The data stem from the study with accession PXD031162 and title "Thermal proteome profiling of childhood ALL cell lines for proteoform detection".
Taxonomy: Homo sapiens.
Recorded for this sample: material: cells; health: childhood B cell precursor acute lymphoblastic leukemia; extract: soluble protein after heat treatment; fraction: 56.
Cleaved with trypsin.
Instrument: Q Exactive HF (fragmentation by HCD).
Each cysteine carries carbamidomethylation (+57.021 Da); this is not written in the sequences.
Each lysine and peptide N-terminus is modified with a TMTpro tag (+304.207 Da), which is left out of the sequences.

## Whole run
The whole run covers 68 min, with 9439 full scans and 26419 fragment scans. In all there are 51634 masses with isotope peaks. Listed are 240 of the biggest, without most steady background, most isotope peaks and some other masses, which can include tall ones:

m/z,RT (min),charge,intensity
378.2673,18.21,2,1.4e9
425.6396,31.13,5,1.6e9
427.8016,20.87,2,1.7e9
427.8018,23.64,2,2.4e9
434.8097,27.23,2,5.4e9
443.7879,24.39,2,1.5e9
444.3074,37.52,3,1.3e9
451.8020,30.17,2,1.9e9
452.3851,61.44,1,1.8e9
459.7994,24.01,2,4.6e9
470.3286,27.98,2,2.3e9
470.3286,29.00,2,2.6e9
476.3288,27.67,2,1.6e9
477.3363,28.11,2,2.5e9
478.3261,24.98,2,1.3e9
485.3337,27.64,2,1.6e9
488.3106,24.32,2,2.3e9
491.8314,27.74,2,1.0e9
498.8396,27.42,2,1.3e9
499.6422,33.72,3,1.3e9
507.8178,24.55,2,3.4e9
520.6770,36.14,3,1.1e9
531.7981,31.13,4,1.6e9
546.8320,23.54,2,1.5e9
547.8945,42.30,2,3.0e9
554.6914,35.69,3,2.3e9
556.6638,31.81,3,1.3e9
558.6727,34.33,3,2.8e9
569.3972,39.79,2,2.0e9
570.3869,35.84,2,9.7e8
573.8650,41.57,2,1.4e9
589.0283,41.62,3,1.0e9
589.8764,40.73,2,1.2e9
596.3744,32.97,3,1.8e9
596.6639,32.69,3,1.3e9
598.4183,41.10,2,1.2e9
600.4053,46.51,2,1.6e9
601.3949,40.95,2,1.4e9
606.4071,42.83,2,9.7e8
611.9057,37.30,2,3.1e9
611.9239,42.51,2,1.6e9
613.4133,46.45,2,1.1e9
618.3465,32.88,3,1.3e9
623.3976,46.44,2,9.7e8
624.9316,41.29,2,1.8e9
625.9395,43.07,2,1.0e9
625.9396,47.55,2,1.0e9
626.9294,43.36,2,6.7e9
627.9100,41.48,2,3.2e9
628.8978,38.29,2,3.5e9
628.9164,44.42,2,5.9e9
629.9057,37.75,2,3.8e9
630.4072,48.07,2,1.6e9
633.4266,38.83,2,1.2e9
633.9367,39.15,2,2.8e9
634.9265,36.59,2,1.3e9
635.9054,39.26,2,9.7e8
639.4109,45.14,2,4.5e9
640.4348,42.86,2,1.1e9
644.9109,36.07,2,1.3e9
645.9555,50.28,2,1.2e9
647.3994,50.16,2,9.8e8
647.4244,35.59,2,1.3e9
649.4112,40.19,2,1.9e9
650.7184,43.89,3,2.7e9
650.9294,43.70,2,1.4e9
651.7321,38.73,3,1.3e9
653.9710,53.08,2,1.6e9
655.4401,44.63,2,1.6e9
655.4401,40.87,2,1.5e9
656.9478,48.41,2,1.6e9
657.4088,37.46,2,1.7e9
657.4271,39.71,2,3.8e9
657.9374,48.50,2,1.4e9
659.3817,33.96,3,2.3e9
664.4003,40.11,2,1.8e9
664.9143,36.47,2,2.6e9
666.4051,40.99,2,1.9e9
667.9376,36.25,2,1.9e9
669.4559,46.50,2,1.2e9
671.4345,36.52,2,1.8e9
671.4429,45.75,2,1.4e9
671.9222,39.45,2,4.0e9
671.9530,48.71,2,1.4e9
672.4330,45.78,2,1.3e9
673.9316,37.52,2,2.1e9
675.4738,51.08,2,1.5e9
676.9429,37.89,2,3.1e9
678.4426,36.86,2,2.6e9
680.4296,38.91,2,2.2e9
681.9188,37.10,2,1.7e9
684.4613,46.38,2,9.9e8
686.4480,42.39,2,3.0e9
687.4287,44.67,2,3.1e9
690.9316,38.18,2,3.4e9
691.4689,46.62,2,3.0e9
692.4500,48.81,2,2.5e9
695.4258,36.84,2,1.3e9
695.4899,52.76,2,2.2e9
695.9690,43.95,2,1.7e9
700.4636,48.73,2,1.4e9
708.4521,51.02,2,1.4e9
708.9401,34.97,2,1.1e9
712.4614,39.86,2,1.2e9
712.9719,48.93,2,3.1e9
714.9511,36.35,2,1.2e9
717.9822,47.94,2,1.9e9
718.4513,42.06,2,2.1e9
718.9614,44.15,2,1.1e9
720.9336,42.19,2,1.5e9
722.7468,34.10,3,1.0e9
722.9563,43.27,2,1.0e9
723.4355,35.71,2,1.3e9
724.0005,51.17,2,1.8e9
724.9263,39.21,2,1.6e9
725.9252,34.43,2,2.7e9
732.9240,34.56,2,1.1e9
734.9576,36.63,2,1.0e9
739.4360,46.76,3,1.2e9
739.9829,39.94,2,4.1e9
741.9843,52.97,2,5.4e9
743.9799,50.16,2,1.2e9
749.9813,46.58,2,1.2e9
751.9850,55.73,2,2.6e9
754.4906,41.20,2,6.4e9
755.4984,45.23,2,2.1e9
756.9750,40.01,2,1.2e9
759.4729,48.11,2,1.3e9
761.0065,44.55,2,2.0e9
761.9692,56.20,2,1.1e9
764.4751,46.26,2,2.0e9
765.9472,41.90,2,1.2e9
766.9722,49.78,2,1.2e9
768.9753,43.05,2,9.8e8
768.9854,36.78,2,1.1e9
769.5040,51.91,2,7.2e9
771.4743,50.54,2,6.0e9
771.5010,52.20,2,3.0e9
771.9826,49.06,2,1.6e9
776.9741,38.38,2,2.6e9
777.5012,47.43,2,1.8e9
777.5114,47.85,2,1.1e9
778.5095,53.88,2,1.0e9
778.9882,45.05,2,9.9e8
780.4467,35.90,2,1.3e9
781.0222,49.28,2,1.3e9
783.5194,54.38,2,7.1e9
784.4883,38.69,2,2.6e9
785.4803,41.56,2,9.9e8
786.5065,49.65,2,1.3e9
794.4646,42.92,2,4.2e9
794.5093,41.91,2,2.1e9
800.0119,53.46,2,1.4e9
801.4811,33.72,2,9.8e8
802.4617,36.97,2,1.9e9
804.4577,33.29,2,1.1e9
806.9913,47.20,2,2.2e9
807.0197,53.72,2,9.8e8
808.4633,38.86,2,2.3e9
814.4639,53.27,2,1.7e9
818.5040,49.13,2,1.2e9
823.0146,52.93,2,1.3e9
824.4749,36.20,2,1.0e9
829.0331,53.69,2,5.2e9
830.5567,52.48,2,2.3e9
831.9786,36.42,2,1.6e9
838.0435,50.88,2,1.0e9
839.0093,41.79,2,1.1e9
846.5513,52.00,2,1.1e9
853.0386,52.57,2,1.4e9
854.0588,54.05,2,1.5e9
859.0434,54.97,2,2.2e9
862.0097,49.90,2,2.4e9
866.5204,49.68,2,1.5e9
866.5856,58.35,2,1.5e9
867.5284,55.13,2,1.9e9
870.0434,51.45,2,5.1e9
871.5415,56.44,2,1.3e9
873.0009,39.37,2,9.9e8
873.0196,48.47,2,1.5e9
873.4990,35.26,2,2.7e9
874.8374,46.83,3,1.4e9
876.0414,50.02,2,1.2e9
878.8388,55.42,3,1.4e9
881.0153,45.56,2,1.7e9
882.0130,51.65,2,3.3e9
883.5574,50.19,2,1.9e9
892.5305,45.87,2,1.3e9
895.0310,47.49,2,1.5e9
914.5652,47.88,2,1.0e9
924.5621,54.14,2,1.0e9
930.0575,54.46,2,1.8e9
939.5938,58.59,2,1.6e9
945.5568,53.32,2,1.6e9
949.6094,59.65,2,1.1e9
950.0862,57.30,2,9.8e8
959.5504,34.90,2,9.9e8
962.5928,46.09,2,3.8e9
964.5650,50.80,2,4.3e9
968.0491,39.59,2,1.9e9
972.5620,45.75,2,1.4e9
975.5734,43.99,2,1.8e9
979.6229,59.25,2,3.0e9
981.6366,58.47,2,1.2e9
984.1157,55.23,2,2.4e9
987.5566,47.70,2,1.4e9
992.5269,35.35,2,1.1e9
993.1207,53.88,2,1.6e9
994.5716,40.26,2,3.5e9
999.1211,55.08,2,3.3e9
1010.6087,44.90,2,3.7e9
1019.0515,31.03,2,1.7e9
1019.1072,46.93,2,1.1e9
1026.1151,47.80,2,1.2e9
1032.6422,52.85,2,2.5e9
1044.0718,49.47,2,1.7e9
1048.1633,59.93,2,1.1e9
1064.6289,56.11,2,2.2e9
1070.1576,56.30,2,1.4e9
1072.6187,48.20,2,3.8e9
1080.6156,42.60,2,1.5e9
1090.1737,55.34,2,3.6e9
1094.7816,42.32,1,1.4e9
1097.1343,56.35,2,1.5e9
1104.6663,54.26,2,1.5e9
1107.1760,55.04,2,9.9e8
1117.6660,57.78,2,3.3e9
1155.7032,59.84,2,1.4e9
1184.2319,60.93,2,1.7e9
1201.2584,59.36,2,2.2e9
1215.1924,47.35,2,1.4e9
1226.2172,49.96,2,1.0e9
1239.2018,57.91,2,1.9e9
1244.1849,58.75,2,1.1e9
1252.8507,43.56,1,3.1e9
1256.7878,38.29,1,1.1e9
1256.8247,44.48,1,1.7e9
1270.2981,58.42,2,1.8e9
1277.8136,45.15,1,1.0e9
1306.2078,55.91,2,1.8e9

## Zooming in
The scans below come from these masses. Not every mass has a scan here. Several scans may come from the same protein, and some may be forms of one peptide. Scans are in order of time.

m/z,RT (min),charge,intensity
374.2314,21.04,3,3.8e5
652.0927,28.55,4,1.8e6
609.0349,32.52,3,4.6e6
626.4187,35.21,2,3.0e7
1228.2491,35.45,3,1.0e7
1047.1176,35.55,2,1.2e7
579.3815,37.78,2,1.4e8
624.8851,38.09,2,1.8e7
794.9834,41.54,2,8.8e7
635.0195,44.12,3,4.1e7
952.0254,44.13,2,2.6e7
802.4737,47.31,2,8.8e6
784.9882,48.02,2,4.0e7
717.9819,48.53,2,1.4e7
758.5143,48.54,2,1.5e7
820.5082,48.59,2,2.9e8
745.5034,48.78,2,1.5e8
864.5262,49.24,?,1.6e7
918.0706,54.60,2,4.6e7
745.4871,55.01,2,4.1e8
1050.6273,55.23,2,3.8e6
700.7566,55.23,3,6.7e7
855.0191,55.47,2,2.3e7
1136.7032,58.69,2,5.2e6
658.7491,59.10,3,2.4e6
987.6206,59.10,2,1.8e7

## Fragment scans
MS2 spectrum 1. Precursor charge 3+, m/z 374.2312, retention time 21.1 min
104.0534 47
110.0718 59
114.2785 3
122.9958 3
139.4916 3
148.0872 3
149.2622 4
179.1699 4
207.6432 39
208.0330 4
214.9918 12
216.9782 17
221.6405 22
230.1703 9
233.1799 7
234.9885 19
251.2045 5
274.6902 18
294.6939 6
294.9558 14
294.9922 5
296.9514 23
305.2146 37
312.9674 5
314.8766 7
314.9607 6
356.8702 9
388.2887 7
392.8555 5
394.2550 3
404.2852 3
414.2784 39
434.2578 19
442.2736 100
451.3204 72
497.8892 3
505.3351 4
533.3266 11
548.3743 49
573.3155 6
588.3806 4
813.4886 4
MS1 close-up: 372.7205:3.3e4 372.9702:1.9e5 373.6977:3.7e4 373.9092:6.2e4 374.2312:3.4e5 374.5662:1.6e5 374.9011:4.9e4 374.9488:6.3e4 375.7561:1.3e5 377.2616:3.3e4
Assignments: none made
Interpretation: unidentified

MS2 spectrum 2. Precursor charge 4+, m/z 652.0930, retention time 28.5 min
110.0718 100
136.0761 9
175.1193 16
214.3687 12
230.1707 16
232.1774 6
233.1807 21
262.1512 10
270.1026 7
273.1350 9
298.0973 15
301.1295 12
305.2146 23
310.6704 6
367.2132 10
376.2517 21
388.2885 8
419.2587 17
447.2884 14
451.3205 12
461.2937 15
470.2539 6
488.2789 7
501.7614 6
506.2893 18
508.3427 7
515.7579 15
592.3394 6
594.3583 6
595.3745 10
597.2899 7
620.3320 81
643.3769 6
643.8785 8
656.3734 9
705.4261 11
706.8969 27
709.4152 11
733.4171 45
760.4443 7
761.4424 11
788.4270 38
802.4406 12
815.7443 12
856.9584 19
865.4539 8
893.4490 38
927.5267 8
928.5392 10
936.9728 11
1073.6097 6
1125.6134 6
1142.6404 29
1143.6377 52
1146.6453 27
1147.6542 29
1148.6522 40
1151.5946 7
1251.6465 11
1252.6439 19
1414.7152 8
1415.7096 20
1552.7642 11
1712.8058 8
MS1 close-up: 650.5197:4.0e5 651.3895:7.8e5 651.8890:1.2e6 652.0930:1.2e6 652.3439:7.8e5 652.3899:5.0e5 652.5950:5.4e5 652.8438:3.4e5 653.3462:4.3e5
Assignments: H immonium 110.0718, Y immonium 136.0761, y1 175.1193, y2 262.1512, int CH-CO 270.1026, int HY-CO 273.1350, int CH 298.0973, int HY 301.1295, cleaved tag 305.2146, b1 419.2587, y5^2+ 461.2937, b2-H2O 488.2789, b2 506.2893, b6^2+ 515.7579, a3 592.3394, b7^2+ 597.2899, b3 620.3320, y8^2+ 656.3734, a4 705.4261, y9^2+ 706.8969, b4 733.4171, y10^2+ 788.4270, y11^2+ 856.9584, a5 865.4539, b5 893.4490, y12^2+ 936.9728
Interpretation: NSNICHYTFQDKQVSR
Assignment confidence: high, 99%
Next best: none close
Protein: TRAF-interacting protein with FHA domain-containing protein A (TIFA, Q96CG3)
Probably co-isolated: AAFNSGK [z=2] - b2 447.2884, y1 451.3205, y2 508.3427, b3 594.3583, y3 595.3745, y4 709.4152, y6 927.5267

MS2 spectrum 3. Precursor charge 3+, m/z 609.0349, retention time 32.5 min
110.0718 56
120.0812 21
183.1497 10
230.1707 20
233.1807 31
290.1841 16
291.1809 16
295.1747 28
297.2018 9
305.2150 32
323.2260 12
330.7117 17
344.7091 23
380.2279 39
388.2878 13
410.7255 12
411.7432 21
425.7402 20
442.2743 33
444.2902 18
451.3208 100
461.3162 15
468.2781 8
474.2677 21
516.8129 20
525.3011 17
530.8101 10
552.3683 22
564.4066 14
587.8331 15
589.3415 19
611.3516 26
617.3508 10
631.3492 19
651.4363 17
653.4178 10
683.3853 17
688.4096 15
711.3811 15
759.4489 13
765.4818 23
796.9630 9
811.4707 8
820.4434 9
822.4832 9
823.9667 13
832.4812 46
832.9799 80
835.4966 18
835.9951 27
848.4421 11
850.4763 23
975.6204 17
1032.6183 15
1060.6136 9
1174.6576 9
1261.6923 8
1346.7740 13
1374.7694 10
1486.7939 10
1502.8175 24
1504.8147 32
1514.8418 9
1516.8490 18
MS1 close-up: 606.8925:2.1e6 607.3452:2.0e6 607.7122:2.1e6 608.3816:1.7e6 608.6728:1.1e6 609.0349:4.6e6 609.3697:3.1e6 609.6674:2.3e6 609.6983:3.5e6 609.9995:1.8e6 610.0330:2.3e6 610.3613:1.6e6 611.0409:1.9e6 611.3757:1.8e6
Assignments: cleaved tag 305.2150, b4^2+ 425.7402, y1 451.3208, b1 461.3162, b5^2+ 474.2677, int PINSI 525.3011, b6^2+ 530.8101, y2 564.4066, b7^2+ 587.8331, b8^2+ 631.3492, y3 651.4363, y4 765.4818, a4 822.4832, b4 850.4763, y6 975.6204, a6 1032.6183, b6 1060.6136, b7 1174.6576, b8 1261.6923, y9-H2O 1346.7740, b9 1374.7694
Interpretation: RPYEPINSIK
Assignment confidence: high, 99%
Next best: none close
Protein: General transcription factor 3C polypeptide 2 (GTF3C2, Q8WUA4)

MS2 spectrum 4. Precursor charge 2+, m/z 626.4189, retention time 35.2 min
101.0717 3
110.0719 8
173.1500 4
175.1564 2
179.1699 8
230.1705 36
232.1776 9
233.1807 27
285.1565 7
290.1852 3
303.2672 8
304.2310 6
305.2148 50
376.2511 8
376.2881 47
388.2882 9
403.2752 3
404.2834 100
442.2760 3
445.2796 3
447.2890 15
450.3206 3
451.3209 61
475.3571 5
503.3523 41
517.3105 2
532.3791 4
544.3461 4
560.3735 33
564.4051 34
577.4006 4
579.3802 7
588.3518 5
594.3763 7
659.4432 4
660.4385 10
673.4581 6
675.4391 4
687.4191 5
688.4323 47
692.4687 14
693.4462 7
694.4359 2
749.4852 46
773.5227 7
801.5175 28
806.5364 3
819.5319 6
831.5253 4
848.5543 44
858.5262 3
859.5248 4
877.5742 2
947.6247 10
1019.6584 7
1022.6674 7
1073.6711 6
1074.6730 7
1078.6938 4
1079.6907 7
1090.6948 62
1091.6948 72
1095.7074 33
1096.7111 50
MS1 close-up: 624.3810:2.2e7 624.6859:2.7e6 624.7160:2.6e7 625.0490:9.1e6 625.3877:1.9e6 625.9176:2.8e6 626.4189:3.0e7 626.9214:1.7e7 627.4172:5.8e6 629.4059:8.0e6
Assignments: cleaved tag 305.2148, b1 376.2511, y1 451.3209, a3 532.3791, b3 560.3735, y3 579.3802, b4 673.4581, y4-NH3 675.4391, y4 692.4687, a6 773.5227, b6 801.5175
Interpretation: ALAIGAK
Assignment confidence: medium, 70%
Next best: none close
Protein: Multifunctional protein CAD (CAD, P27708) (or a close relative), if the peptide is right

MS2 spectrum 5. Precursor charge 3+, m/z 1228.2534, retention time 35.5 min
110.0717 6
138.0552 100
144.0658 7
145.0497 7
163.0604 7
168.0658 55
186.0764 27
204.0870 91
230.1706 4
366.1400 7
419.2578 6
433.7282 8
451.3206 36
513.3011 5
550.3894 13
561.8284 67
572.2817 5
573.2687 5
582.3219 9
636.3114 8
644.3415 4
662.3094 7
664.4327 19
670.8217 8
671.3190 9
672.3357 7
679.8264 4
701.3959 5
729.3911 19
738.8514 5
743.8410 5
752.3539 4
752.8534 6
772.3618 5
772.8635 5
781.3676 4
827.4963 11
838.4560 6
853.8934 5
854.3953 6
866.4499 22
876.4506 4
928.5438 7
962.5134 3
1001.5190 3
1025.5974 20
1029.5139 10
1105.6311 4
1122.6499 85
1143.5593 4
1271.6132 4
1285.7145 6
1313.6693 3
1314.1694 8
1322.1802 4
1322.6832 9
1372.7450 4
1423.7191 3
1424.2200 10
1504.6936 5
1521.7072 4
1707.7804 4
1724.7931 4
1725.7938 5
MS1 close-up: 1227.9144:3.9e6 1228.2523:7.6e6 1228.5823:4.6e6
Assignments: H immonium 110.0717, HexNAc fragment 138.0552, HexNAc fragment 144.0658, HexNAc-2H2O 168.0658, HexNAc-H2O 186.0764, HexNAc 204.0870, HexHexNAc 366.1400, b1 419.2578, b4^2+ 433.7282, y1 451.3206, y6^2+ 513.3011, y2 550.3894, y7^2+ 561.8284, b6^2+ 572.2817, int PPTYN 573.2687, b2 582.3219, b7^2+ 636.3114, y3 664.4327, b8-H2O^2+ 670.8217, b8-NH3^2+ 671.3190, int PPTYNV 672.3357, b8^2+ 679.8264, a3 701.3959, b3 729.3911, b9-H2O^2+ 752.3539, b9-H2O^2+ isotope 752.8534, y4 827.4963, a4 838.4560, b4 866.4499, y5 928.5438, a5 1001.5190, y6 1025.5974, b5 1029.5139, y7-NH3 1105.6311, y7 1122.6499, b6 1143.5593, b7 1271.6132, y8 1285.7145, Y0^2+ 1322.1802, Y0^2+ isotope 1322.6832, y9 1372.7450, Y1^2+ 1423.7191, Y1^2+ isotope 1424.2200, b9-NH3 1504.6936, b9 1521.7072
Interpretation: NYFHYNQSYPPTYNVK carrying about 1038 Da of N-glycan of unsettled composition, taking the precursor as the M+1 isotope peak
Assignment confidence: fairly high, 90%
Next best: none close
Protein: Lysosomal acid lipase/cholesteryl ester hydrolase (LIPA, P38571)

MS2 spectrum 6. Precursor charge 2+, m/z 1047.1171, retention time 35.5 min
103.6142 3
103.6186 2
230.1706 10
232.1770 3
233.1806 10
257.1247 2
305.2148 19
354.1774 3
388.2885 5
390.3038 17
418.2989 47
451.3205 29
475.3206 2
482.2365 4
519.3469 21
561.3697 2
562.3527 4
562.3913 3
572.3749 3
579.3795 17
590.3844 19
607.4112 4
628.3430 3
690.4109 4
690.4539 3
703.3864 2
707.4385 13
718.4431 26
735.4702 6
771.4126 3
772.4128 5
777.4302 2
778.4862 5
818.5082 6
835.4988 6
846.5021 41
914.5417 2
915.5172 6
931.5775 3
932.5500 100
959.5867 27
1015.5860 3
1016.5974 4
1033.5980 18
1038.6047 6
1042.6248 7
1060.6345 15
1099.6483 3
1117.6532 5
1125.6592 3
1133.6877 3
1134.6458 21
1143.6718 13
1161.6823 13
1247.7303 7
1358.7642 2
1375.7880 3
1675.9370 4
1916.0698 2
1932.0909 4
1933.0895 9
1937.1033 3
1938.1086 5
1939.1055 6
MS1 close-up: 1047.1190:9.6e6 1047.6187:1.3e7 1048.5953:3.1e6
Assignments: int QQ 257.1247, cleaved tag 305.2148, int PGAQ 354.1774, a1 390.3038, b1 418.2989, y1 451.3205, int PGAQQ 482.2365, b2 519.3469, y2-H2O 561.3697, y2-NH3 562.3527, a3 562.3913, b3-H2O 572.3749, y2 579.3795, b3 590.3844, y3-NH3 690.4109, y3 707.4385, b4 718.4431, a5 818.5082, y5 835.4988, b5 846.5021, y6-NH3 915.5172, y6 932.5500, b6 959.5867, y7-H2O 1015.5860, y7 1033.5980, precursor-NH3^2+ 1038.6047, b7-H2O 1042.6248, b7 1060.6345, a8 1133.6877, y8 1134.6458, b8-H2O 1143.6718, b8 1161.6823, y9 1247.7303, y10-NH3 1358.7642, y10 1375.7880, y13 1675.9370
Interpretation: ITAQQITTPGAQQK
Assignment confidence: high, 99%
Next best: none close
Protein: E1A-binding protein p400 (EP400, Q96L91)

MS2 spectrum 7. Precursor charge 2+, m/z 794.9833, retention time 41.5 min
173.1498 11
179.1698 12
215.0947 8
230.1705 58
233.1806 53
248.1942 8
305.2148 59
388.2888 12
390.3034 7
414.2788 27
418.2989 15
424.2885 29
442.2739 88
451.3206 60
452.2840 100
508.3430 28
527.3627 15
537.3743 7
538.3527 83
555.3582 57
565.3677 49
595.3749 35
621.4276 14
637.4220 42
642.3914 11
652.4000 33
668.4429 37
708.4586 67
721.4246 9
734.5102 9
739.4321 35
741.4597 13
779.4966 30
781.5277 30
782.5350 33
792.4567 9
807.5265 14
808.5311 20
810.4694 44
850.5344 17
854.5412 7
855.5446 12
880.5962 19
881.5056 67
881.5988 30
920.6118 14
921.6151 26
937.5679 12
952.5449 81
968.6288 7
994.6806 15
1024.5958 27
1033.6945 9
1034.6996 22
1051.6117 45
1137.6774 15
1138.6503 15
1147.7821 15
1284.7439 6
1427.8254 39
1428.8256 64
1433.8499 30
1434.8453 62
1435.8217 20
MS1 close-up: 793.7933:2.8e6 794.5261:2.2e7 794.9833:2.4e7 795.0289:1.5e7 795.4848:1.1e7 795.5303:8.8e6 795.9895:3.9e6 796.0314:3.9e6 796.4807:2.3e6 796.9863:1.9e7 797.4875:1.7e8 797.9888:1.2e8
Assignments: cleaved tag 305.2148, a1 424.2885, y1 451.3206, b1 452.2840, a2 537.3743, y2 538.3527, b2 565.3677, y3 637.4220, b3 652.4000, y4 708.4586, b4-H2O 721.4246, b4 739.4321, y5 779.4966, b5-H2O 792.4567, b5 810.4694, y6 850.5344, b6 881.5056, y7 937.5679, b7 952.5449, y8 1024.5958, b8 1051.6117, y9 1137.6774, b9 1138.6503
Interpretation: FLSSAAAVSK
Assignment confidence: high, 99%
Next best: none close
Protein: Multifunctional protein CAD (CAD, P27708)

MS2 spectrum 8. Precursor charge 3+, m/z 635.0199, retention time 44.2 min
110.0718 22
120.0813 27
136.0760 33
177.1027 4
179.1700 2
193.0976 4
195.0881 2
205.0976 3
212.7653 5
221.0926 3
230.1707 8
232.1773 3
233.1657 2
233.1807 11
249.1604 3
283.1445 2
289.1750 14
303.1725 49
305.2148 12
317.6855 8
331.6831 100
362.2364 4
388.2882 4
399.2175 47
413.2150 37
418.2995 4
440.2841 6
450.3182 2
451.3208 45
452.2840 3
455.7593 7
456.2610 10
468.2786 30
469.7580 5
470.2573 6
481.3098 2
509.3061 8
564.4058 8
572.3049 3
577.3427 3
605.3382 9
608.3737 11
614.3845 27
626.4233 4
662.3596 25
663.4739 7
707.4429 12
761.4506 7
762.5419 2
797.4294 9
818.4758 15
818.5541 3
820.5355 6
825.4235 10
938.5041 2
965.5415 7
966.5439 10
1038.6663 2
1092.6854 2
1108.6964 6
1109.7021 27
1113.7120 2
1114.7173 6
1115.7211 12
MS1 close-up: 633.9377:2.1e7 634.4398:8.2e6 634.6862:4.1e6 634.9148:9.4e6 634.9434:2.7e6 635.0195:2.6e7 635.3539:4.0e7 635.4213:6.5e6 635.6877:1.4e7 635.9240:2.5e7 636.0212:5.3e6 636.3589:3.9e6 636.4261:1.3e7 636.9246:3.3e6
Assignments: H immonium 110.0718, F immonium 120.0813, Y immonium 136.0760, int FG-CO 177.1027, int GY-CO 193.0976, int HG 195.0881, int FG 205.0976, int GY 221.0926, b2^2+ 303.1725, cleaved tag 305.2148, b3^2+ 331.6831, b4^2+ 413.2150, a1 440.2841, y1 451.3208, b1 468.2786, b5^2+ 469.7580, b5^2+ isotope 470.2573, a2 577.3427, b2 605.3382, y2 614.3845, b3 662.3596, y3 761.4506, a4 797.4294, y4 818.4758, b4 825.4235, b5 938.5041, y5 965.5415
Interpretation: YHGYIFGFYK
Assignment confidence: high, 99%
Next best: none close
Protein: Beta-hexosaminidase subunit beta (HEXB, P07686)

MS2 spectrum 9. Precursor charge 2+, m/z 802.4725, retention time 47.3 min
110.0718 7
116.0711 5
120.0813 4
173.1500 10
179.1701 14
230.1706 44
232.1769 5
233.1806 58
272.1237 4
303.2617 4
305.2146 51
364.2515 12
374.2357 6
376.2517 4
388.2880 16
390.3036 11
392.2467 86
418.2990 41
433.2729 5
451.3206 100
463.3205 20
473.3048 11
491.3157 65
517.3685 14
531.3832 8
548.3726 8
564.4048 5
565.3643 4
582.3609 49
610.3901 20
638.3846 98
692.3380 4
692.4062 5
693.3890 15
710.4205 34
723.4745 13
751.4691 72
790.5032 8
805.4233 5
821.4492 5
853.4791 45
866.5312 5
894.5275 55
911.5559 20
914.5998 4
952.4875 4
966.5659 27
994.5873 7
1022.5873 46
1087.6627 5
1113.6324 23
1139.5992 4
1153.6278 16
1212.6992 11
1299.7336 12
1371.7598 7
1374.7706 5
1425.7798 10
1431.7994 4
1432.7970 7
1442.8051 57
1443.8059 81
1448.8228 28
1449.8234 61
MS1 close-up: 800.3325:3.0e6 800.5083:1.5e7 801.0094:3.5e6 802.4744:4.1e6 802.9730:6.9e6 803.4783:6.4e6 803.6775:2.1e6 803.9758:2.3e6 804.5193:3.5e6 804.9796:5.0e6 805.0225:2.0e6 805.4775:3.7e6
Assignments: F immonium 120.0813, int E(me)Q 272.1237, cleaved tag 305.2146, a1 364.2515, b1 392.2467, y1 451.3206, a2 463.3205, b2-H2O 473.3048, b2 491.3157, y2 582.3609, a3 610.3901, b3 638.3846, y3-H2O 692.4062, y3-NH3 693.3890, y3 710.4205, a4 723.4745, b4 751.4691, y4 853.4791, a5 866.5312, b5 894.5275, y5 966.5659, a6 994.5873, b6 1022.5873, y6 1113.6324, b7 1153.6278, y7 1212.6992
Interpretation: SVFLE(me)QMK
Assignment confidence: fairly high, 90%
Next best: none close
Protein: eIF5-mimic protein 2 (BZW1, Q7L1Q6)

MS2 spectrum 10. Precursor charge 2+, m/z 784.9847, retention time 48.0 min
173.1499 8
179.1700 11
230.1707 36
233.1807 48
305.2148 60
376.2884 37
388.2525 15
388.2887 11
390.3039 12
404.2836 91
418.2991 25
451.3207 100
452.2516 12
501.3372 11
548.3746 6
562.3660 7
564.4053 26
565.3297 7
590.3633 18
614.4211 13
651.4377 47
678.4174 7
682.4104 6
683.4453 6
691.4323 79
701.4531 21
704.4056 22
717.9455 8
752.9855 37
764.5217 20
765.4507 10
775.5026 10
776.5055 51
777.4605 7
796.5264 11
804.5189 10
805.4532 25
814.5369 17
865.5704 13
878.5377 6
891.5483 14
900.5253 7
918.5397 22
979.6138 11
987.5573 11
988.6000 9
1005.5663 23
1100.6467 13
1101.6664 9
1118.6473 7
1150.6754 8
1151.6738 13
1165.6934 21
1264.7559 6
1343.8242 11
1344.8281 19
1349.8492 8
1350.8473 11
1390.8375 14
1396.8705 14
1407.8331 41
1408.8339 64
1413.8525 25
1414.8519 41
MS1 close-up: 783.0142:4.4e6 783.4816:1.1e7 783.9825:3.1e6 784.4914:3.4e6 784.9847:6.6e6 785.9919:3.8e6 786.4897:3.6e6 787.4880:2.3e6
Assignments: cleaved tag 305.2148, a1 376.2884, b1 404.2836, y1 451.3207, a2 562.3660, y2 564.4053, b2 590.3633, y3 651.4377, b3 704.4056, y4 764.5217, a4 777.4605, b4 805.4532, y5 865.5704, b5-H2O 900.5253, b5 918.5397, y6 979.6138, b6-H2O 987.5573, b6 1005.5663, b7-H2O 1100.6467, b7 1118.6473, y7 1165.6934
Interpretation: VWNTLSIK
Assignment confidence: high, 99%
Next best: none close
Protein: Gem-associated protein 5 (GEMIN5, Q8TEQ6)

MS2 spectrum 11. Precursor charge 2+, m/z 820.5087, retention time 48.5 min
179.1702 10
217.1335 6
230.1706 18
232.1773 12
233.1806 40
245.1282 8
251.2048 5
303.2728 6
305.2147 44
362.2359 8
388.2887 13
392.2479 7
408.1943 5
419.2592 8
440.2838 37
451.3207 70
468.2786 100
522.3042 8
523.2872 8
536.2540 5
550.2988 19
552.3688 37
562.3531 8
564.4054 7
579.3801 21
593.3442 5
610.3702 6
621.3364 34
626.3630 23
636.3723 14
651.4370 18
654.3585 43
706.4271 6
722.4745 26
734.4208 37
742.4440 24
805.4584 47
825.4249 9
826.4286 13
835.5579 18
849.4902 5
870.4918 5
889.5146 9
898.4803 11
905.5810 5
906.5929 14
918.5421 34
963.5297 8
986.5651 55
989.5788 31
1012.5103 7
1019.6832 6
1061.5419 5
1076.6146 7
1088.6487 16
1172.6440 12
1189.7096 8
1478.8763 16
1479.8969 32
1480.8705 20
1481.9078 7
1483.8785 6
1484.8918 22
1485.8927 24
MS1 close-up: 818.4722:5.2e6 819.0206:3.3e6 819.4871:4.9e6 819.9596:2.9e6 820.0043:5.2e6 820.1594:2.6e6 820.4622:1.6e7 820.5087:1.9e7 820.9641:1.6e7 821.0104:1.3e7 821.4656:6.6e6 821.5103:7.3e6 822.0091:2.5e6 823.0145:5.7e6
Assignments: cleaved tag 305.2147, b1 362.2359, b2 419.2592, y1 451.3207, a3 522.3042, b3 550.2988, y2 552.3688, a4 593.3442, b4 621.3364, y3 651.4370, a5 706.4271, y4 722.4745, b5 734.4208, b6 805.4584, y5 835.5579, y6 906.5929, b7 918.5421, b8 989.5788, y7 1019.6832, b9 1088.6487
Interpretation: GGMALALAVTK
Assignment confidence: high, 99%
Next best: none close
Protein: RNA-binding protein RO60 (RO60, P10155)
Probably co-isolated: YWPFYQK [z=2] - y2 579.3801, b2 654.3585, y3 742.4440, y4 889.5146, b4 898.4803, y5 986.5651, b5 1061.5419, y6 1172.6440

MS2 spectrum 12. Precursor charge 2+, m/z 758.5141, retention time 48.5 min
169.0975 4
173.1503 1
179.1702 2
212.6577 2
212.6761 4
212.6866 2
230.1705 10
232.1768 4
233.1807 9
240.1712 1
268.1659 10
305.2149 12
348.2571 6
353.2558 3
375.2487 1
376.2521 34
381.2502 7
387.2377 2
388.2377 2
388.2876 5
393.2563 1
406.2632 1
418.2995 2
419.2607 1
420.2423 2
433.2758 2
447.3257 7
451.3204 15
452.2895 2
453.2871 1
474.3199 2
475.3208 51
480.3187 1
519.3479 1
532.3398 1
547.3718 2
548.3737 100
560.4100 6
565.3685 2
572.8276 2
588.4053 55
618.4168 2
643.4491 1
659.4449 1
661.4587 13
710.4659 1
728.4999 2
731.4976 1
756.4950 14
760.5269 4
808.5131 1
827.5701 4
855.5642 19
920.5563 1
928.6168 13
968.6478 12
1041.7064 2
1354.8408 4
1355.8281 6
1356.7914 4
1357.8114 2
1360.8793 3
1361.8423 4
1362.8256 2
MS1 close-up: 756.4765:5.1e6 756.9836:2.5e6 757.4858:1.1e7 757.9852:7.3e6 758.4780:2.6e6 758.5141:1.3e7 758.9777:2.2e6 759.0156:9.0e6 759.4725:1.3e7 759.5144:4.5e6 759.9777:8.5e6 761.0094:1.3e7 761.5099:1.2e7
Assignments: int PA 169.0975, int PAV 268.1659, cleaved tag 305.2149, a1 348.2571, b1 376.2521, int VLPA 381.2502, a2 447.3257, y1 451.3204, b2 475.3208, y2 548.3737, a3 560.4100, b3 588.4053, y3-H2O 643.4491, y3 661.4587, a5 728.4999, b5 756.4950, y4 760.5269, a6 827.5701, b6 855.5642, y6 928.6168, b7 968.6478, y7 1041.7064
Interpretation: AVLPAVIPK
Assignment confidence: high, 99%
Next best: none close
Protein: Serine/threonine-protein kinase WNK1 (WNK1, Q9H4A3)

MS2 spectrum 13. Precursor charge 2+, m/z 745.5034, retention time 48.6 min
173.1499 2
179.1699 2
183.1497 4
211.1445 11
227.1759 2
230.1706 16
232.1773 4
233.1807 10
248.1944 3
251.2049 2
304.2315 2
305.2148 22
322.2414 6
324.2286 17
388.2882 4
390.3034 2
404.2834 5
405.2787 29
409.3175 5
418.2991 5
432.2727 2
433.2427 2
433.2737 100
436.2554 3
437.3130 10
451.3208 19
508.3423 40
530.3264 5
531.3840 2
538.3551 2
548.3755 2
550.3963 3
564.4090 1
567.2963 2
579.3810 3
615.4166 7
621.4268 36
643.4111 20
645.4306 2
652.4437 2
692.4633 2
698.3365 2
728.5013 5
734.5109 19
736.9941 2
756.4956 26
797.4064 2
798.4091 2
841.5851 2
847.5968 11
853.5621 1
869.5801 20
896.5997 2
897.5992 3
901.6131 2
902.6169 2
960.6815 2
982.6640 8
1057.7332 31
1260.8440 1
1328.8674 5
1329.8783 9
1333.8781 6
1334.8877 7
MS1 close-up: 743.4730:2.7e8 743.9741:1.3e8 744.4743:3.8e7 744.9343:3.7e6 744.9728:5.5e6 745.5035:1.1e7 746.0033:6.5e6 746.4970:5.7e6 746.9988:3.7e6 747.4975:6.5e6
Assignments: int PL-CO 183.1497, int PL 211.1445, int LL 227.1759, cleaved tag 305.2148, int PLL 324.2286, a1 405.2787, b1 433.2737, int PLLI 437.3130, y1 451.3208, y2 508.3423, b2 530.3264, int PLLII 550.3963, a3 615.4166, y3 621.4268, b3 643.4111, a4 728.5013, y4 734.5109, precursor-NH3^2+ 736.9941, b4 756.4956, a5 841.5851, y5 847.5968, b5 869.5801, y6 960.6815, b6 982.6640, y7 1057.7332
Interpretation: QPLLIIGK
Assignment confidence: high, 99%
Next best: none close
Protein: 2-hydroxyacyl-CoA lyase 1 (HACL1, Q9UJ83)

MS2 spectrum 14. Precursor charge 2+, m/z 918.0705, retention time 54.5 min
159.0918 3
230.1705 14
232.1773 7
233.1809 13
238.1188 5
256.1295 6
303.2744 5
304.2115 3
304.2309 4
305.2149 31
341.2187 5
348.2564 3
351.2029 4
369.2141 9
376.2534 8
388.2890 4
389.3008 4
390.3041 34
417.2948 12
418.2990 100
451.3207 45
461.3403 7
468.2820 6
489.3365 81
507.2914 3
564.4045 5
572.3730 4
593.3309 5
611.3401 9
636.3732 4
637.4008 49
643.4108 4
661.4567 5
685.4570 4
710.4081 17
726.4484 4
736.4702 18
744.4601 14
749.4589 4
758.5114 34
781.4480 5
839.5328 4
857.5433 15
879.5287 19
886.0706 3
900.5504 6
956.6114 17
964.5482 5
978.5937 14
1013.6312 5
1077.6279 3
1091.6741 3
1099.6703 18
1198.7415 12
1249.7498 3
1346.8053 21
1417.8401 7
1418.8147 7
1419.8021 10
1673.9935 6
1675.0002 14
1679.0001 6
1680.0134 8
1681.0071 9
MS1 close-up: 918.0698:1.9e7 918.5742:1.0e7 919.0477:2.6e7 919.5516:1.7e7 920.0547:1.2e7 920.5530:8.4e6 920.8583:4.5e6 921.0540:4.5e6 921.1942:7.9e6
Assignments: W immonium 159.0918, int PGT-H2O 238.1188, int PGT 256.1295, cleaved tag 305.2149, int PGTI 369.2141, a1 390.3041, b1 418.2990, y1 451.3207, a2 461.3403, int PGTIV 468.2820, b2 489.3365, int PGTIVE(me) 611.3401, y2 637.4008, b4 643.4108, b5-H2O 726.4484, y3 736.4702, b5 744.4601, b6-H2O 839.5328, b6 857.5433, y4 879.5287, b7 956.6114, y5 978.5937, y6 1091.6741, b8 1099.6703, b9 1198.7415, y8 1249.7498, y9 1346.8053, y10 1417.8401
Interpretation: LAPGTIVE(me)VWK
Assignment confidence: fairly high, 90%
Next best: none close
Protein: Beta-hexosaminidase subunit beta (HEXB, P07686)

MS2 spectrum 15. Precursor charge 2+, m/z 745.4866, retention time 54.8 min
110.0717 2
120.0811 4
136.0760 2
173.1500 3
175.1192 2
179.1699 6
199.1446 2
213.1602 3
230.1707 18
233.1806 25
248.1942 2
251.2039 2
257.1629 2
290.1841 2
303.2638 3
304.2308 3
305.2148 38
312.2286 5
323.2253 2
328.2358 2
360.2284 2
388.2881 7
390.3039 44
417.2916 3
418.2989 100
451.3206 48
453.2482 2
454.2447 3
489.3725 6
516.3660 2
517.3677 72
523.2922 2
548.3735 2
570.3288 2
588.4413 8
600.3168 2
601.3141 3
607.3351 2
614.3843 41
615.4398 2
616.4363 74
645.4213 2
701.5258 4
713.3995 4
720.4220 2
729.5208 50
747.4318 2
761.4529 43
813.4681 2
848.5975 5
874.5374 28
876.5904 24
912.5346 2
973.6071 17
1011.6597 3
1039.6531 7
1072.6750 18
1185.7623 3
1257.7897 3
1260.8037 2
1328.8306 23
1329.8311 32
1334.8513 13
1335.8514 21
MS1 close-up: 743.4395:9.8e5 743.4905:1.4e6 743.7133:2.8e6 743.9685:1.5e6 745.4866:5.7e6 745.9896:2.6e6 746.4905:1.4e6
Assignments: F immonium 120.0811, Y immonium 136.0760, int VV 199.1446, int VL 213.1602, cleaved tag 305.2148, int VVL 312.2286, int VLF 360.2284, a1 390.3039, b1 418.2989, y1 451.3206, a2 489.3725, b2 517.3677, int VLFY 523.2922, a3 588.4413, y2 614.3843, b3 616.4363, a4 701.5258, b4 729.5208, y3 761.4529, a5 848.5975, y4 874.5374, b5 876.5904, y5 973.6071, a6 1011.6597, b6 1039.6531, y6 1072.6750
Interpretation: IVVLFYK
Assignment confidence: high, 99%
Next best: none close
Protein: eIF5-mimic protein 2 (BZW1, Q7L1Q6) (or a close relative)

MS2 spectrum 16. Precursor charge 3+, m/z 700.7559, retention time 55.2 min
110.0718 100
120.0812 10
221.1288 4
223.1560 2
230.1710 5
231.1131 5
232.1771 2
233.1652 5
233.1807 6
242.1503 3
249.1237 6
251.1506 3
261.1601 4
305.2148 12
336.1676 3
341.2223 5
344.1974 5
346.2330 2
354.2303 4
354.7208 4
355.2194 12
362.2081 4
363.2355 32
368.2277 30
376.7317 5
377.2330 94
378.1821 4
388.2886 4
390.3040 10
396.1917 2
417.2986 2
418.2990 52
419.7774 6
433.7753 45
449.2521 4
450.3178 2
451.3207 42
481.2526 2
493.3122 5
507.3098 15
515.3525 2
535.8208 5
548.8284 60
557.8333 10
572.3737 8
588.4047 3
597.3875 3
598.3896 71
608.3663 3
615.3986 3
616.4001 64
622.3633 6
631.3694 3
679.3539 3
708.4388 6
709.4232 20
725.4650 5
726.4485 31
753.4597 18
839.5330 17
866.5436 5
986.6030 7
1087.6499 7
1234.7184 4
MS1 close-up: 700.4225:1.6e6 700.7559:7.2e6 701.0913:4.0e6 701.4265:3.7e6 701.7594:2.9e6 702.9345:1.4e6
Assignments: H immonium 110.0718, F immonium 120.0812, int FT-CO 221.1288, int HL-CO 223.1560, int FT-H2O 231.1131, int LF-CO 233.1652, int IQ 242.1503, int FT 249.1237, int HL 251.1506, int LF 261.1601, cleaved tag 305.2148, int PTH 336.1676, int LFT-H2O 344.1974, int LFT 362.2081, b4-H2O^2+ 368.2277, b4^2+ 377.2330, int FTF-H2O 378.1821, a1 390.3040, int FTF 396.1917, b1 418.2990, b5^2+ 433.7753, int PTHL 449.2521, y1 451.3207, b6^2+ 507.3098, b2 515.3525, y6-NH3^2+ 535.8208, b7-H2O^2+ 548.8284, b7^2+ 557.8333, a3 588.4047, y2 598.3896, b3 616.4001, b8-H2O^2+ 622.3633, b8^2+ 631.3694, y3-H2O 708.4388, y3-NH3 709.4232, a4 725.4650, y3 726.4485, b4 753.4597, y4 839.5330, b5 866.5436, y5 986.6030, y6 1087.6499, y7 1234.7184
Interpretation: IPTHLFTFIQFK
Assignment confidence: high, 99%
Next best: none close
Protein: RNA-binding protein RO60 (RO60, P10155)

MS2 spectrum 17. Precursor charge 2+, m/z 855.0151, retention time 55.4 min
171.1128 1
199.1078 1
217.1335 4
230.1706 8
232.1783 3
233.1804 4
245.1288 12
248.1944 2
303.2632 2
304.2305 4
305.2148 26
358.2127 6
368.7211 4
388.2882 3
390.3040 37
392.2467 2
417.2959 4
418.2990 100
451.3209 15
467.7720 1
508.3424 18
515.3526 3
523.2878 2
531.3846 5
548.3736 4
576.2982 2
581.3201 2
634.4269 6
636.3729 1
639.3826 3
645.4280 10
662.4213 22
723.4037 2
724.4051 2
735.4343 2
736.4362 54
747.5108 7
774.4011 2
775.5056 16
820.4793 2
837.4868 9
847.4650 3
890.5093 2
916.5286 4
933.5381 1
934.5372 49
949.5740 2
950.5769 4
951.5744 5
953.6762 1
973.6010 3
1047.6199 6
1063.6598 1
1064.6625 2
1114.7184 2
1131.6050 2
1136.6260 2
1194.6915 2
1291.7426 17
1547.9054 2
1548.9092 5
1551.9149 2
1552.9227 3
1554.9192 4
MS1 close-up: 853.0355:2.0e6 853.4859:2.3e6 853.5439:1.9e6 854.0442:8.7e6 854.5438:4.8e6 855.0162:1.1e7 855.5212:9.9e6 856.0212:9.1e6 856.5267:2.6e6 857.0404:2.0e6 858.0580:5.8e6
Assignments: int PT-CO 171.1128, int PT 199.1078, int PF-CO 217.1335, int PF 245.1288, cleaved tag 305.2148, int PFL 358.2127, a1 390.3040, b1 418.2990, y1 451.3209, y6^2+ 467.7720, y2 508.3424, b2 515.3526, a3 634.4269, y3 639.3826, b3 662.4213, y4 736.4362, a4 747.5108, b4 775.5056, y5 837.4868, y6-H2O 916.5286, y6 934.5372, b6 973.6010, y7 1047.6199, y8 1194.6915, y9 1291.7426
Interpretation: LPFLPTPMGK
Assignment confidence: fairly high, 90%
Next best: none close
Protein: 2-hydroxyacyl-CoA lyase 1 (HACL1, Q9UJ83)

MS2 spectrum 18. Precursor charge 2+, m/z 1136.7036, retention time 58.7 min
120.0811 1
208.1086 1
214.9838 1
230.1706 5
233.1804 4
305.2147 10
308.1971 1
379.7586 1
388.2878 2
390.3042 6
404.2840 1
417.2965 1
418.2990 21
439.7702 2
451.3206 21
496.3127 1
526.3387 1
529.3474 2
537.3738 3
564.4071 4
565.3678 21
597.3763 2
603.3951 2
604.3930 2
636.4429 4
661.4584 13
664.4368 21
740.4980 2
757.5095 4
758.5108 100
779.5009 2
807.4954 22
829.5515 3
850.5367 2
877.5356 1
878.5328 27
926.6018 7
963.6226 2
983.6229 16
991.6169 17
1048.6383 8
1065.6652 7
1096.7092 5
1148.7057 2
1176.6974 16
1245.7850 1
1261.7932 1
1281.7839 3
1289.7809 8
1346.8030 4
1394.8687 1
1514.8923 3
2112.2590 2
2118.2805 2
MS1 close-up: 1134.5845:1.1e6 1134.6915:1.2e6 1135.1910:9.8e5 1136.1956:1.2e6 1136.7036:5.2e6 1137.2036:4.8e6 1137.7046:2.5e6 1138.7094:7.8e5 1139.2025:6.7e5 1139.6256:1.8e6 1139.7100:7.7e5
Assignments: F immonium 120.0811, cleaved tag 305.2147, int PPL 308.1971, a1 390.3042, b1 418.2990, y1 451.3206, a2 537.3738, y2 564.4071, b2 565.3678, a3 636.4429, y3 661.4584, b3 664.4368, y4-H2O 740.4980, y4 758.5108, a4 779.5009, b4 807.4954, y5 829.5515, a5 850.5367, b5 878.5328, y6 926.6018, a6 963.6226, y7 983.6229, b6 991.6169, b7 1048.6383, y8 1096.7092, a8 1148.7057, b8 1176.6974, a9 1261.7932, y10 1281.7839, b9 1289.7809, b10 1346.8030, y11 1394.8687, b12 1514.8923
Interpretation: LFVE(me)ALGQIGPAPPLK
Assignment confidence: fairly high, 90%
Next best: none close
Protein: Multifunctional protein CAD (CAD, P27708)

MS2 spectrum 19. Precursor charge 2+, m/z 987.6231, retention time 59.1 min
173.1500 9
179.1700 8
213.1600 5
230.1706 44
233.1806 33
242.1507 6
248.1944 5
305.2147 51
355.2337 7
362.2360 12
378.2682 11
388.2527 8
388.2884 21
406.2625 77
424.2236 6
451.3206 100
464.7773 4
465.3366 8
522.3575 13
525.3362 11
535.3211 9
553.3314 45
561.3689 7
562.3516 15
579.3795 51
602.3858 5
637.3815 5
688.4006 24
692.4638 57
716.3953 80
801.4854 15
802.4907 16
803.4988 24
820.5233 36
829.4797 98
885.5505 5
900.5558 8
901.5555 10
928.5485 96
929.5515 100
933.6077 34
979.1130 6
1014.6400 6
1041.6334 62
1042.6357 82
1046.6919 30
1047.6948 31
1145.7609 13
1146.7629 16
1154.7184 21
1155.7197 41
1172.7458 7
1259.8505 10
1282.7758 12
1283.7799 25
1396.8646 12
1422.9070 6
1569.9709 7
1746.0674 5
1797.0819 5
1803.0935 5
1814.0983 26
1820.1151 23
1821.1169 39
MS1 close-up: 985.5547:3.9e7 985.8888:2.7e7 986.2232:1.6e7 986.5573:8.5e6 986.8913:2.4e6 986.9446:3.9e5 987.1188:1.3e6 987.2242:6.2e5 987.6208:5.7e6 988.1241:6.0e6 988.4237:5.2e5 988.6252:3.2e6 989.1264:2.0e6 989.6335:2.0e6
Assignments: int LV 213.1600, int LQ 242.1507, cleaved tag 305.2147, int LLQ 355.2337, a1 378.2682, b1 406.2625, int FYL 424.2236, y1 451.3206, a2 525.3362, b2-H2O 535.3211, b2 553.3314, y2-H2O 561.3689, y2-NH3 562.3516, y2 579.3795, a3 688.4006, y3 692.4638, b3 716.3953, a4 801.4854, a4 isotope 802.4907, y4-NH3 803.4988, y4 820.5233, b4 829.4797, a5 900.5558, b5 928.5485, b5 isotope 929.5515, y5 933.6077, precursor-NH3^2+ 979.1130, b6 1041.6334, y6 1046.6919, y6 isotope 1047.6948, y7 1145.7609, y7 isotope 1146.7629, b7 1154.7184, b8 1282.7758
Interpretation: TFYLVLLQLQK
Assignment confidence: high, 99%
Next best: none close
Protein: Charged multivesicular body protein 7 (CHMP7, Q8WUX9)

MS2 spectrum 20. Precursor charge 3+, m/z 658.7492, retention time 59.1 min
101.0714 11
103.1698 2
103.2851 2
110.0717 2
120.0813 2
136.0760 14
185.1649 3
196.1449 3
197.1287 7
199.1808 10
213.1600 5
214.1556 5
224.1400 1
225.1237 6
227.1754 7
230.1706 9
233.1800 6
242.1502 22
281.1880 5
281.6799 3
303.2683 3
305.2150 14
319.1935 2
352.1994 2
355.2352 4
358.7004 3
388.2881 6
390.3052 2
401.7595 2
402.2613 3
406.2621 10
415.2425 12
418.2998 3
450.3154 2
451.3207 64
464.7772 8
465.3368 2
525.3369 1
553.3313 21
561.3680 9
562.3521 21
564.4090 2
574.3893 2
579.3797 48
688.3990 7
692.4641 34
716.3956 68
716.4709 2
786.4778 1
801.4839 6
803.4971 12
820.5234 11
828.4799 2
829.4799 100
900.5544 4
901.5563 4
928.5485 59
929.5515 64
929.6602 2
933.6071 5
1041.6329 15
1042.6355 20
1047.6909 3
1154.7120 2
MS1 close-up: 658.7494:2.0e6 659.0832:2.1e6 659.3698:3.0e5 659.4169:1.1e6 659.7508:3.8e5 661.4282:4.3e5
Same neutral mass as scan 19, at another charge and at about the same time. The peaks in common include that scan's b5, b6, b7, y1, y2, y3, y4 and y5.
Assignments: Q immonium 101.0714, F immonium 120.0813, Y immonium 136.0760, int LV-CO 185.1649, int LL-CO 199.1808, int LV 213.1600, int LQ-CO 214.1556, int LL 227.1754, int LQ 242.1502, y2-NH3^2+ 281.6799, cleaved tag 305.2150, int LLQ 355.2352, b1 406.2621, y1 451.3207, a2 525.3369, b2 553.3313, y2-H2O 561.3680, y2-NH3 562.3521, y2 579.3797, a3 688.3990, y3 692.4641, b3 716.3956, a4 801.4839, y4-NH3 803.4971, y4 820.5234, b4 829.4799, a5 900.5544, a5 isotope 901.5563, b5 928.5485, b5 isotope 929.5515, y5 933.6071, b6 1041.6329, b7 1154.7120
Interpretation: TFYLVLLQLQK
Assignment confidence: high, 99%
Next best: none close
Protein: Charged multivesicular body protein 7 (CHMP7, Q8WUX9)

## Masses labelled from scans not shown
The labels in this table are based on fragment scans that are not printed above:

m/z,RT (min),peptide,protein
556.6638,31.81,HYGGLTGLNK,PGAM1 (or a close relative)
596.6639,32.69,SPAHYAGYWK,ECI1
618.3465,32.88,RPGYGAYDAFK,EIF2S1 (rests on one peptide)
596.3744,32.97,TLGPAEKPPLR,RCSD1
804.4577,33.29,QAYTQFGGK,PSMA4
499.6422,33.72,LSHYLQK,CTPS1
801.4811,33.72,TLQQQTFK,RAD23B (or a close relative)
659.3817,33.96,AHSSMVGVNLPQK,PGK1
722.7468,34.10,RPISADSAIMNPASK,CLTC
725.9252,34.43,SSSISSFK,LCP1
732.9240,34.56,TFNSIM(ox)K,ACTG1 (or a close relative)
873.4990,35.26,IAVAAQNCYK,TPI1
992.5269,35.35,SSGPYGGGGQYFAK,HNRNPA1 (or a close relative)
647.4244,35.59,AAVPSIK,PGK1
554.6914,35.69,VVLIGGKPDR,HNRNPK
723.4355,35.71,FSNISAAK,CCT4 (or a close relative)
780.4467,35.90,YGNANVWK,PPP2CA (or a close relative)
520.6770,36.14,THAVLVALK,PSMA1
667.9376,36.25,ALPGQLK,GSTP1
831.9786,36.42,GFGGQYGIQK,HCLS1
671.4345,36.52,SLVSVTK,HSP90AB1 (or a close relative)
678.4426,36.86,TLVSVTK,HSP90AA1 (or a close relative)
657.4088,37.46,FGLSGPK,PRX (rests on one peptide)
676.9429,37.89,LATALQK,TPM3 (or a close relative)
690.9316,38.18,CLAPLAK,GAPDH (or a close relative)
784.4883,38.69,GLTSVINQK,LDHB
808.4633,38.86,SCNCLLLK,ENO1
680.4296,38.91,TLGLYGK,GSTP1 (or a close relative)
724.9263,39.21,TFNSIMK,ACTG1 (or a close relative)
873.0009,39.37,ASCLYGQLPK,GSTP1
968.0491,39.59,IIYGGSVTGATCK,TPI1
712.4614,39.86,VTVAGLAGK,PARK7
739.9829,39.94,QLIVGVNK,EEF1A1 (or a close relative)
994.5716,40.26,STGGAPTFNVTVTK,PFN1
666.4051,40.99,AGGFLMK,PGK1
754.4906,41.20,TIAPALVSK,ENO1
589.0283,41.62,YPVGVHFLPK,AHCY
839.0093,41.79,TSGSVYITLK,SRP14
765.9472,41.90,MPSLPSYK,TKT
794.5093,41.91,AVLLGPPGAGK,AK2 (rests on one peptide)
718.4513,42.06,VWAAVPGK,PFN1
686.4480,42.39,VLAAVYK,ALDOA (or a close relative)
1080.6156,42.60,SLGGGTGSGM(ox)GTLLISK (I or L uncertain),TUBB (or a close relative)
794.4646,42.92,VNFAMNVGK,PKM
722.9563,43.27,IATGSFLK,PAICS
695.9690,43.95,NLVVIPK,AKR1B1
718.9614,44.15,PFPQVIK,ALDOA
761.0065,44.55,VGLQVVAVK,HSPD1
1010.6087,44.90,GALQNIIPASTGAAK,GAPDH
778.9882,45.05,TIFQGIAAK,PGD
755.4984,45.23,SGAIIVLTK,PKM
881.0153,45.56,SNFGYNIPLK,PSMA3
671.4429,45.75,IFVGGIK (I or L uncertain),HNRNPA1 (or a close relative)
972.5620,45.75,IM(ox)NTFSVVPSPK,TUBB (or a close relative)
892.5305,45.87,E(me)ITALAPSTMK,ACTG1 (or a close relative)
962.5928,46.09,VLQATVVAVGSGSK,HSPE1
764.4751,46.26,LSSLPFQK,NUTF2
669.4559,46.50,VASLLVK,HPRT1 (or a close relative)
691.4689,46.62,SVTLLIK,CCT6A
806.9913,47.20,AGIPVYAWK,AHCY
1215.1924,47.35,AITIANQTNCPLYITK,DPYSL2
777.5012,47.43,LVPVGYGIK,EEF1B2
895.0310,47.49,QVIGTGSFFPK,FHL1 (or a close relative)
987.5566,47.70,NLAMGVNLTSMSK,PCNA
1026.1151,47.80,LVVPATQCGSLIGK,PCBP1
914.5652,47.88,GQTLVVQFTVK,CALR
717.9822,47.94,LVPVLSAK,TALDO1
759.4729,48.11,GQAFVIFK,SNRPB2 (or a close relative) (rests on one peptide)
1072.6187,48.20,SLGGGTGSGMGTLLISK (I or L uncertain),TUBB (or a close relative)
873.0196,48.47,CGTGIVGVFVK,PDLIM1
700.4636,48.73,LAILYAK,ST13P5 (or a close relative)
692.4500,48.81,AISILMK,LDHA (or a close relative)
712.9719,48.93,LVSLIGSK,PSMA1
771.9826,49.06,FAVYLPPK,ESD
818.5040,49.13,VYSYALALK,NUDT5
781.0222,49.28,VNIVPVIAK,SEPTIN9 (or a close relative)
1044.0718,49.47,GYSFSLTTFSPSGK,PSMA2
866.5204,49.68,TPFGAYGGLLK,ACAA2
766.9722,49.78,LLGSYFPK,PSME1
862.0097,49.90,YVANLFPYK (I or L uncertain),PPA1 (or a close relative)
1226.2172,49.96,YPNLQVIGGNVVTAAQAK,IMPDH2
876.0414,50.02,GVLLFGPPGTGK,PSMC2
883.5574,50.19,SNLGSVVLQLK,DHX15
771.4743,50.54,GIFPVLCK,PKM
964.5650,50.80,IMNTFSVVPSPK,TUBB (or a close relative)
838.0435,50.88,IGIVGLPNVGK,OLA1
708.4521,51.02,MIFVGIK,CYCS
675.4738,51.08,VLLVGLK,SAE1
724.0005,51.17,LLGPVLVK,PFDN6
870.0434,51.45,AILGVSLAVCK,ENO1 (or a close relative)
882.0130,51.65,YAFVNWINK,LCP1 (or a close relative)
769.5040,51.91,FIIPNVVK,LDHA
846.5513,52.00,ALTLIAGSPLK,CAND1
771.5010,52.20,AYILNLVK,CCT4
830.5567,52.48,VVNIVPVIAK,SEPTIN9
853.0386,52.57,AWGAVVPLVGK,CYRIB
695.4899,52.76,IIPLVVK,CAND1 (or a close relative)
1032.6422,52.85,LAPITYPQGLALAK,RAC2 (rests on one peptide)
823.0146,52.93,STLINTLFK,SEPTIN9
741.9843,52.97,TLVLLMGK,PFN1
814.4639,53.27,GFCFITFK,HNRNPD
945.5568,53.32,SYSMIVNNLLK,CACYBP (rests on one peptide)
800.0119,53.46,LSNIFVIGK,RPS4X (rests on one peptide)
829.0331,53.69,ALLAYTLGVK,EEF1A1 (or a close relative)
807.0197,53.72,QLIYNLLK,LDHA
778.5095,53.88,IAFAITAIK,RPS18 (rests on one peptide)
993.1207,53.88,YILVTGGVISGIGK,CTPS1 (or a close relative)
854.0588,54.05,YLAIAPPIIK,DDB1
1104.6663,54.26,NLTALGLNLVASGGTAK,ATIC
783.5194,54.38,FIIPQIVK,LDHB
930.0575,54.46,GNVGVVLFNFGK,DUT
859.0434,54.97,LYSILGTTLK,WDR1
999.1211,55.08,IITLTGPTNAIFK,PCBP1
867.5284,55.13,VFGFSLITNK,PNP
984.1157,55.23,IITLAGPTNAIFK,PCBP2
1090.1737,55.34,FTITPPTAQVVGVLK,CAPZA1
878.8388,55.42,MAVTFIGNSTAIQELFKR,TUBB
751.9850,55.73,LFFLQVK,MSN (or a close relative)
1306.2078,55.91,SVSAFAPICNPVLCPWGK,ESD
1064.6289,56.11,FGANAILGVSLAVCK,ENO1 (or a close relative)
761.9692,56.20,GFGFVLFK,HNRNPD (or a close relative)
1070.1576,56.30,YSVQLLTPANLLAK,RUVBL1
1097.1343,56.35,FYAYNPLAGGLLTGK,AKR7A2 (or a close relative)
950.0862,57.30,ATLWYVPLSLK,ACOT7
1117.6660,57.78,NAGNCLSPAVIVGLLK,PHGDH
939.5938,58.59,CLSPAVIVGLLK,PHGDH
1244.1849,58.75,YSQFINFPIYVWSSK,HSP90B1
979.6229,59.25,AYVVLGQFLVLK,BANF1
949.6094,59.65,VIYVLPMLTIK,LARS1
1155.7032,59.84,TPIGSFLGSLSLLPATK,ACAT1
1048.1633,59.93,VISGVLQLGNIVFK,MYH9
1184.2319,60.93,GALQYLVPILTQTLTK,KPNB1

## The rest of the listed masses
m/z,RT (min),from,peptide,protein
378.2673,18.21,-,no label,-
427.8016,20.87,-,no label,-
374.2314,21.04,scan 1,no label,-
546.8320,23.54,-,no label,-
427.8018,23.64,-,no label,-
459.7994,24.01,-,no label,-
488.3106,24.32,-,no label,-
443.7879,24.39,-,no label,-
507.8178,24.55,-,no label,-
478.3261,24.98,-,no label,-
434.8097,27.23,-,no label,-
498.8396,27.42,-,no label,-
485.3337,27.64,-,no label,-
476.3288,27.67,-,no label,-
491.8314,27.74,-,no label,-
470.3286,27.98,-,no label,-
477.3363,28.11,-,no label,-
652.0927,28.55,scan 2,NSNICHYTFQDKQVSR,TIFA
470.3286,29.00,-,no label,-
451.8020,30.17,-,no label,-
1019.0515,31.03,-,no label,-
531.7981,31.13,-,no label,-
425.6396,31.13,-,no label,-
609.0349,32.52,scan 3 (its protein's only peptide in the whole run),RPYEPINSIK,GTF3C2 (rests on one peptide)
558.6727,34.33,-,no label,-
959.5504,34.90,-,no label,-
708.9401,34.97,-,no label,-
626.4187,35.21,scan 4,ALAIGAK (uncertain),"CAD (or a close relative), if the peptide is right"
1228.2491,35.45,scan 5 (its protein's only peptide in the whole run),"NYFHYNQSYPPTYNVK carrying about 1038 Da of N-glycan of unsettled composition, taking the precursor as the M+1 isotope peak",LIPA (rests on one peptide)
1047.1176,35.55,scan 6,ITAQQITTPGAQQK,EP400
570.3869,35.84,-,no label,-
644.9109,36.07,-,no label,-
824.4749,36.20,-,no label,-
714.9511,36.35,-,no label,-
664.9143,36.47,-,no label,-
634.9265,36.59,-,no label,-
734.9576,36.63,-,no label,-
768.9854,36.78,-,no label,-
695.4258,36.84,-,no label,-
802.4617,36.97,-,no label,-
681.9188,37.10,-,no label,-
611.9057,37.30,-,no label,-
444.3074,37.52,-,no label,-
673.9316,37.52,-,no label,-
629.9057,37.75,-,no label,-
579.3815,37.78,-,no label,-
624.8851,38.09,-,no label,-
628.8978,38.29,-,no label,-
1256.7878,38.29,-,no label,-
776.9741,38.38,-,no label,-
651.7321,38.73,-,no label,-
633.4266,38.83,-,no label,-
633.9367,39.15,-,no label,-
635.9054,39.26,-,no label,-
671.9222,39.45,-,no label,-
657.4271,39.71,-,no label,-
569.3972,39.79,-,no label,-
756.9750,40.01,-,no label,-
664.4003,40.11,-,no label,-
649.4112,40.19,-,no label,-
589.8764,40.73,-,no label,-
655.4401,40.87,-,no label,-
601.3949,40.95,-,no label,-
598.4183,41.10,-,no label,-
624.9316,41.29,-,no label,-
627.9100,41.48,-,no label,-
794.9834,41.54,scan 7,FLSSAAAVSK,CAD
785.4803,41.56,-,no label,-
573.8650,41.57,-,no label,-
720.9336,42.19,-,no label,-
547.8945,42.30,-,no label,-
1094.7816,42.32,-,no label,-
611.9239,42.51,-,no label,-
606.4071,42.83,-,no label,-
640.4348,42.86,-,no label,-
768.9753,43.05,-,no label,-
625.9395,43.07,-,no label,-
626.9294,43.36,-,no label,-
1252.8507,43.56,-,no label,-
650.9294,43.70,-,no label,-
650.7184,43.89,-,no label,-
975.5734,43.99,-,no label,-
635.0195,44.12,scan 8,YHGYIFGFYK,HEXB
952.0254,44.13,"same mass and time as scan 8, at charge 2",YHGYIFGFYK,HEXB
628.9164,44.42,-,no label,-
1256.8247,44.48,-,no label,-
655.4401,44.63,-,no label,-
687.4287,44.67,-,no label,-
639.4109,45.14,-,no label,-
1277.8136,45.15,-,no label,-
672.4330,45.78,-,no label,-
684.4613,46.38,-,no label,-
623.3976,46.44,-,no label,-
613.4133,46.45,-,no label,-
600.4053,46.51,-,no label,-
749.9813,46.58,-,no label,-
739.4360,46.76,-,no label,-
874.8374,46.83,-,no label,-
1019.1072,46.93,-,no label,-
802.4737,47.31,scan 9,SVFLE(me)QMK,BZW1
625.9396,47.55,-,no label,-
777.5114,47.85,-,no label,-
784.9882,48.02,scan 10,VWNTLSIK,GEMIN5
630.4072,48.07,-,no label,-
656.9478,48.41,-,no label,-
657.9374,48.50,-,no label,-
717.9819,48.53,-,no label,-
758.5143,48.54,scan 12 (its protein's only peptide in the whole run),AVLPAVIPK,WNK1 (rests on one peptide)
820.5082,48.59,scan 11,GGMALALAVTK,RO60
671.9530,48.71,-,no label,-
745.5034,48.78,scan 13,QPLLIIGK,HACL1
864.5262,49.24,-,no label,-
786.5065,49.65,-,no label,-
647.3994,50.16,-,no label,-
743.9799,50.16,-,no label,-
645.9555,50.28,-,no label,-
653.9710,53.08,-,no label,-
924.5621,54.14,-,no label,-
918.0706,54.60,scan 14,LAPGTIVE(me)VWK,HEXB
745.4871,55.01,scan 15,IVVLFYK,BZW1 (or a close relative)
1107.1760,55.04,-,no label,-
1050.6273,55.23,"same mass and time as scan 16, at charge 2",IPTHLFTFIQFK,RO60
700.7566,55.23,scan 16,IPTHLFTFIQFK,RO60
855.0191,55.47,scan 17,LPFLPTPMGK,HACL1
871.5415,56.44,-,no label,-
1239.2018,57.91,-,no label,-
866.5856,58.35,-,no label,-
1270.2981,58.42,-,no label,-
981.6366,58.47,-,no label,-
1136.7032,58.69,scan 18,LFVE(me)ALGQIGPAPPLK,CAD
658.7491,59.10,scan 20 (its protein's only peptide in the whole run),TFYLVLLQLQK,CHMP7 (rests on one peptide)
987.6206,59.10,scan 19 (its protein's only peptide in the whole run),TFYLVLLQLQK,CHMP7 (rests on one peptide)
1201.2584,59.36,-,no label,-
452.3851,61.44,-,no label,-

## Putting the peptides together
- Scans 7 and 18: 2 peptides of Multifunctional protein CAD (CAD, P27708). These scans cover residues 1110-1119 and 1435-1450 of its 2225 residues. Scan 4 may belong here too.
- Scans 8 and 14: 2 peptides of Beta-hexosaminidase subunit beta (HEXB, P07686). These scans cover residues 101-110 and 415-425 of its 556 residues.
- Scans 9 and 15: 2 peptides of eIF5-mimic protein 2 (BZW1, Q7L1Q6). These scans cover residues 362-368 and 391-398 of its 419 residues. 1 of the peptides could also come from a close relative.
- Scans 11 and 16: 2 peptides of RNA-binding protein RO60 (RO60, P10155). These scans cover residues 121-132 and 160-170 of its 538 residues.
- Scans 13 and 17: 2 peptides of 2-hydroxyacyl-CoA lyase 1 (HACL1, Q9UJ83). These scans cover residues 215-222 and 242-251 of its 578 residues.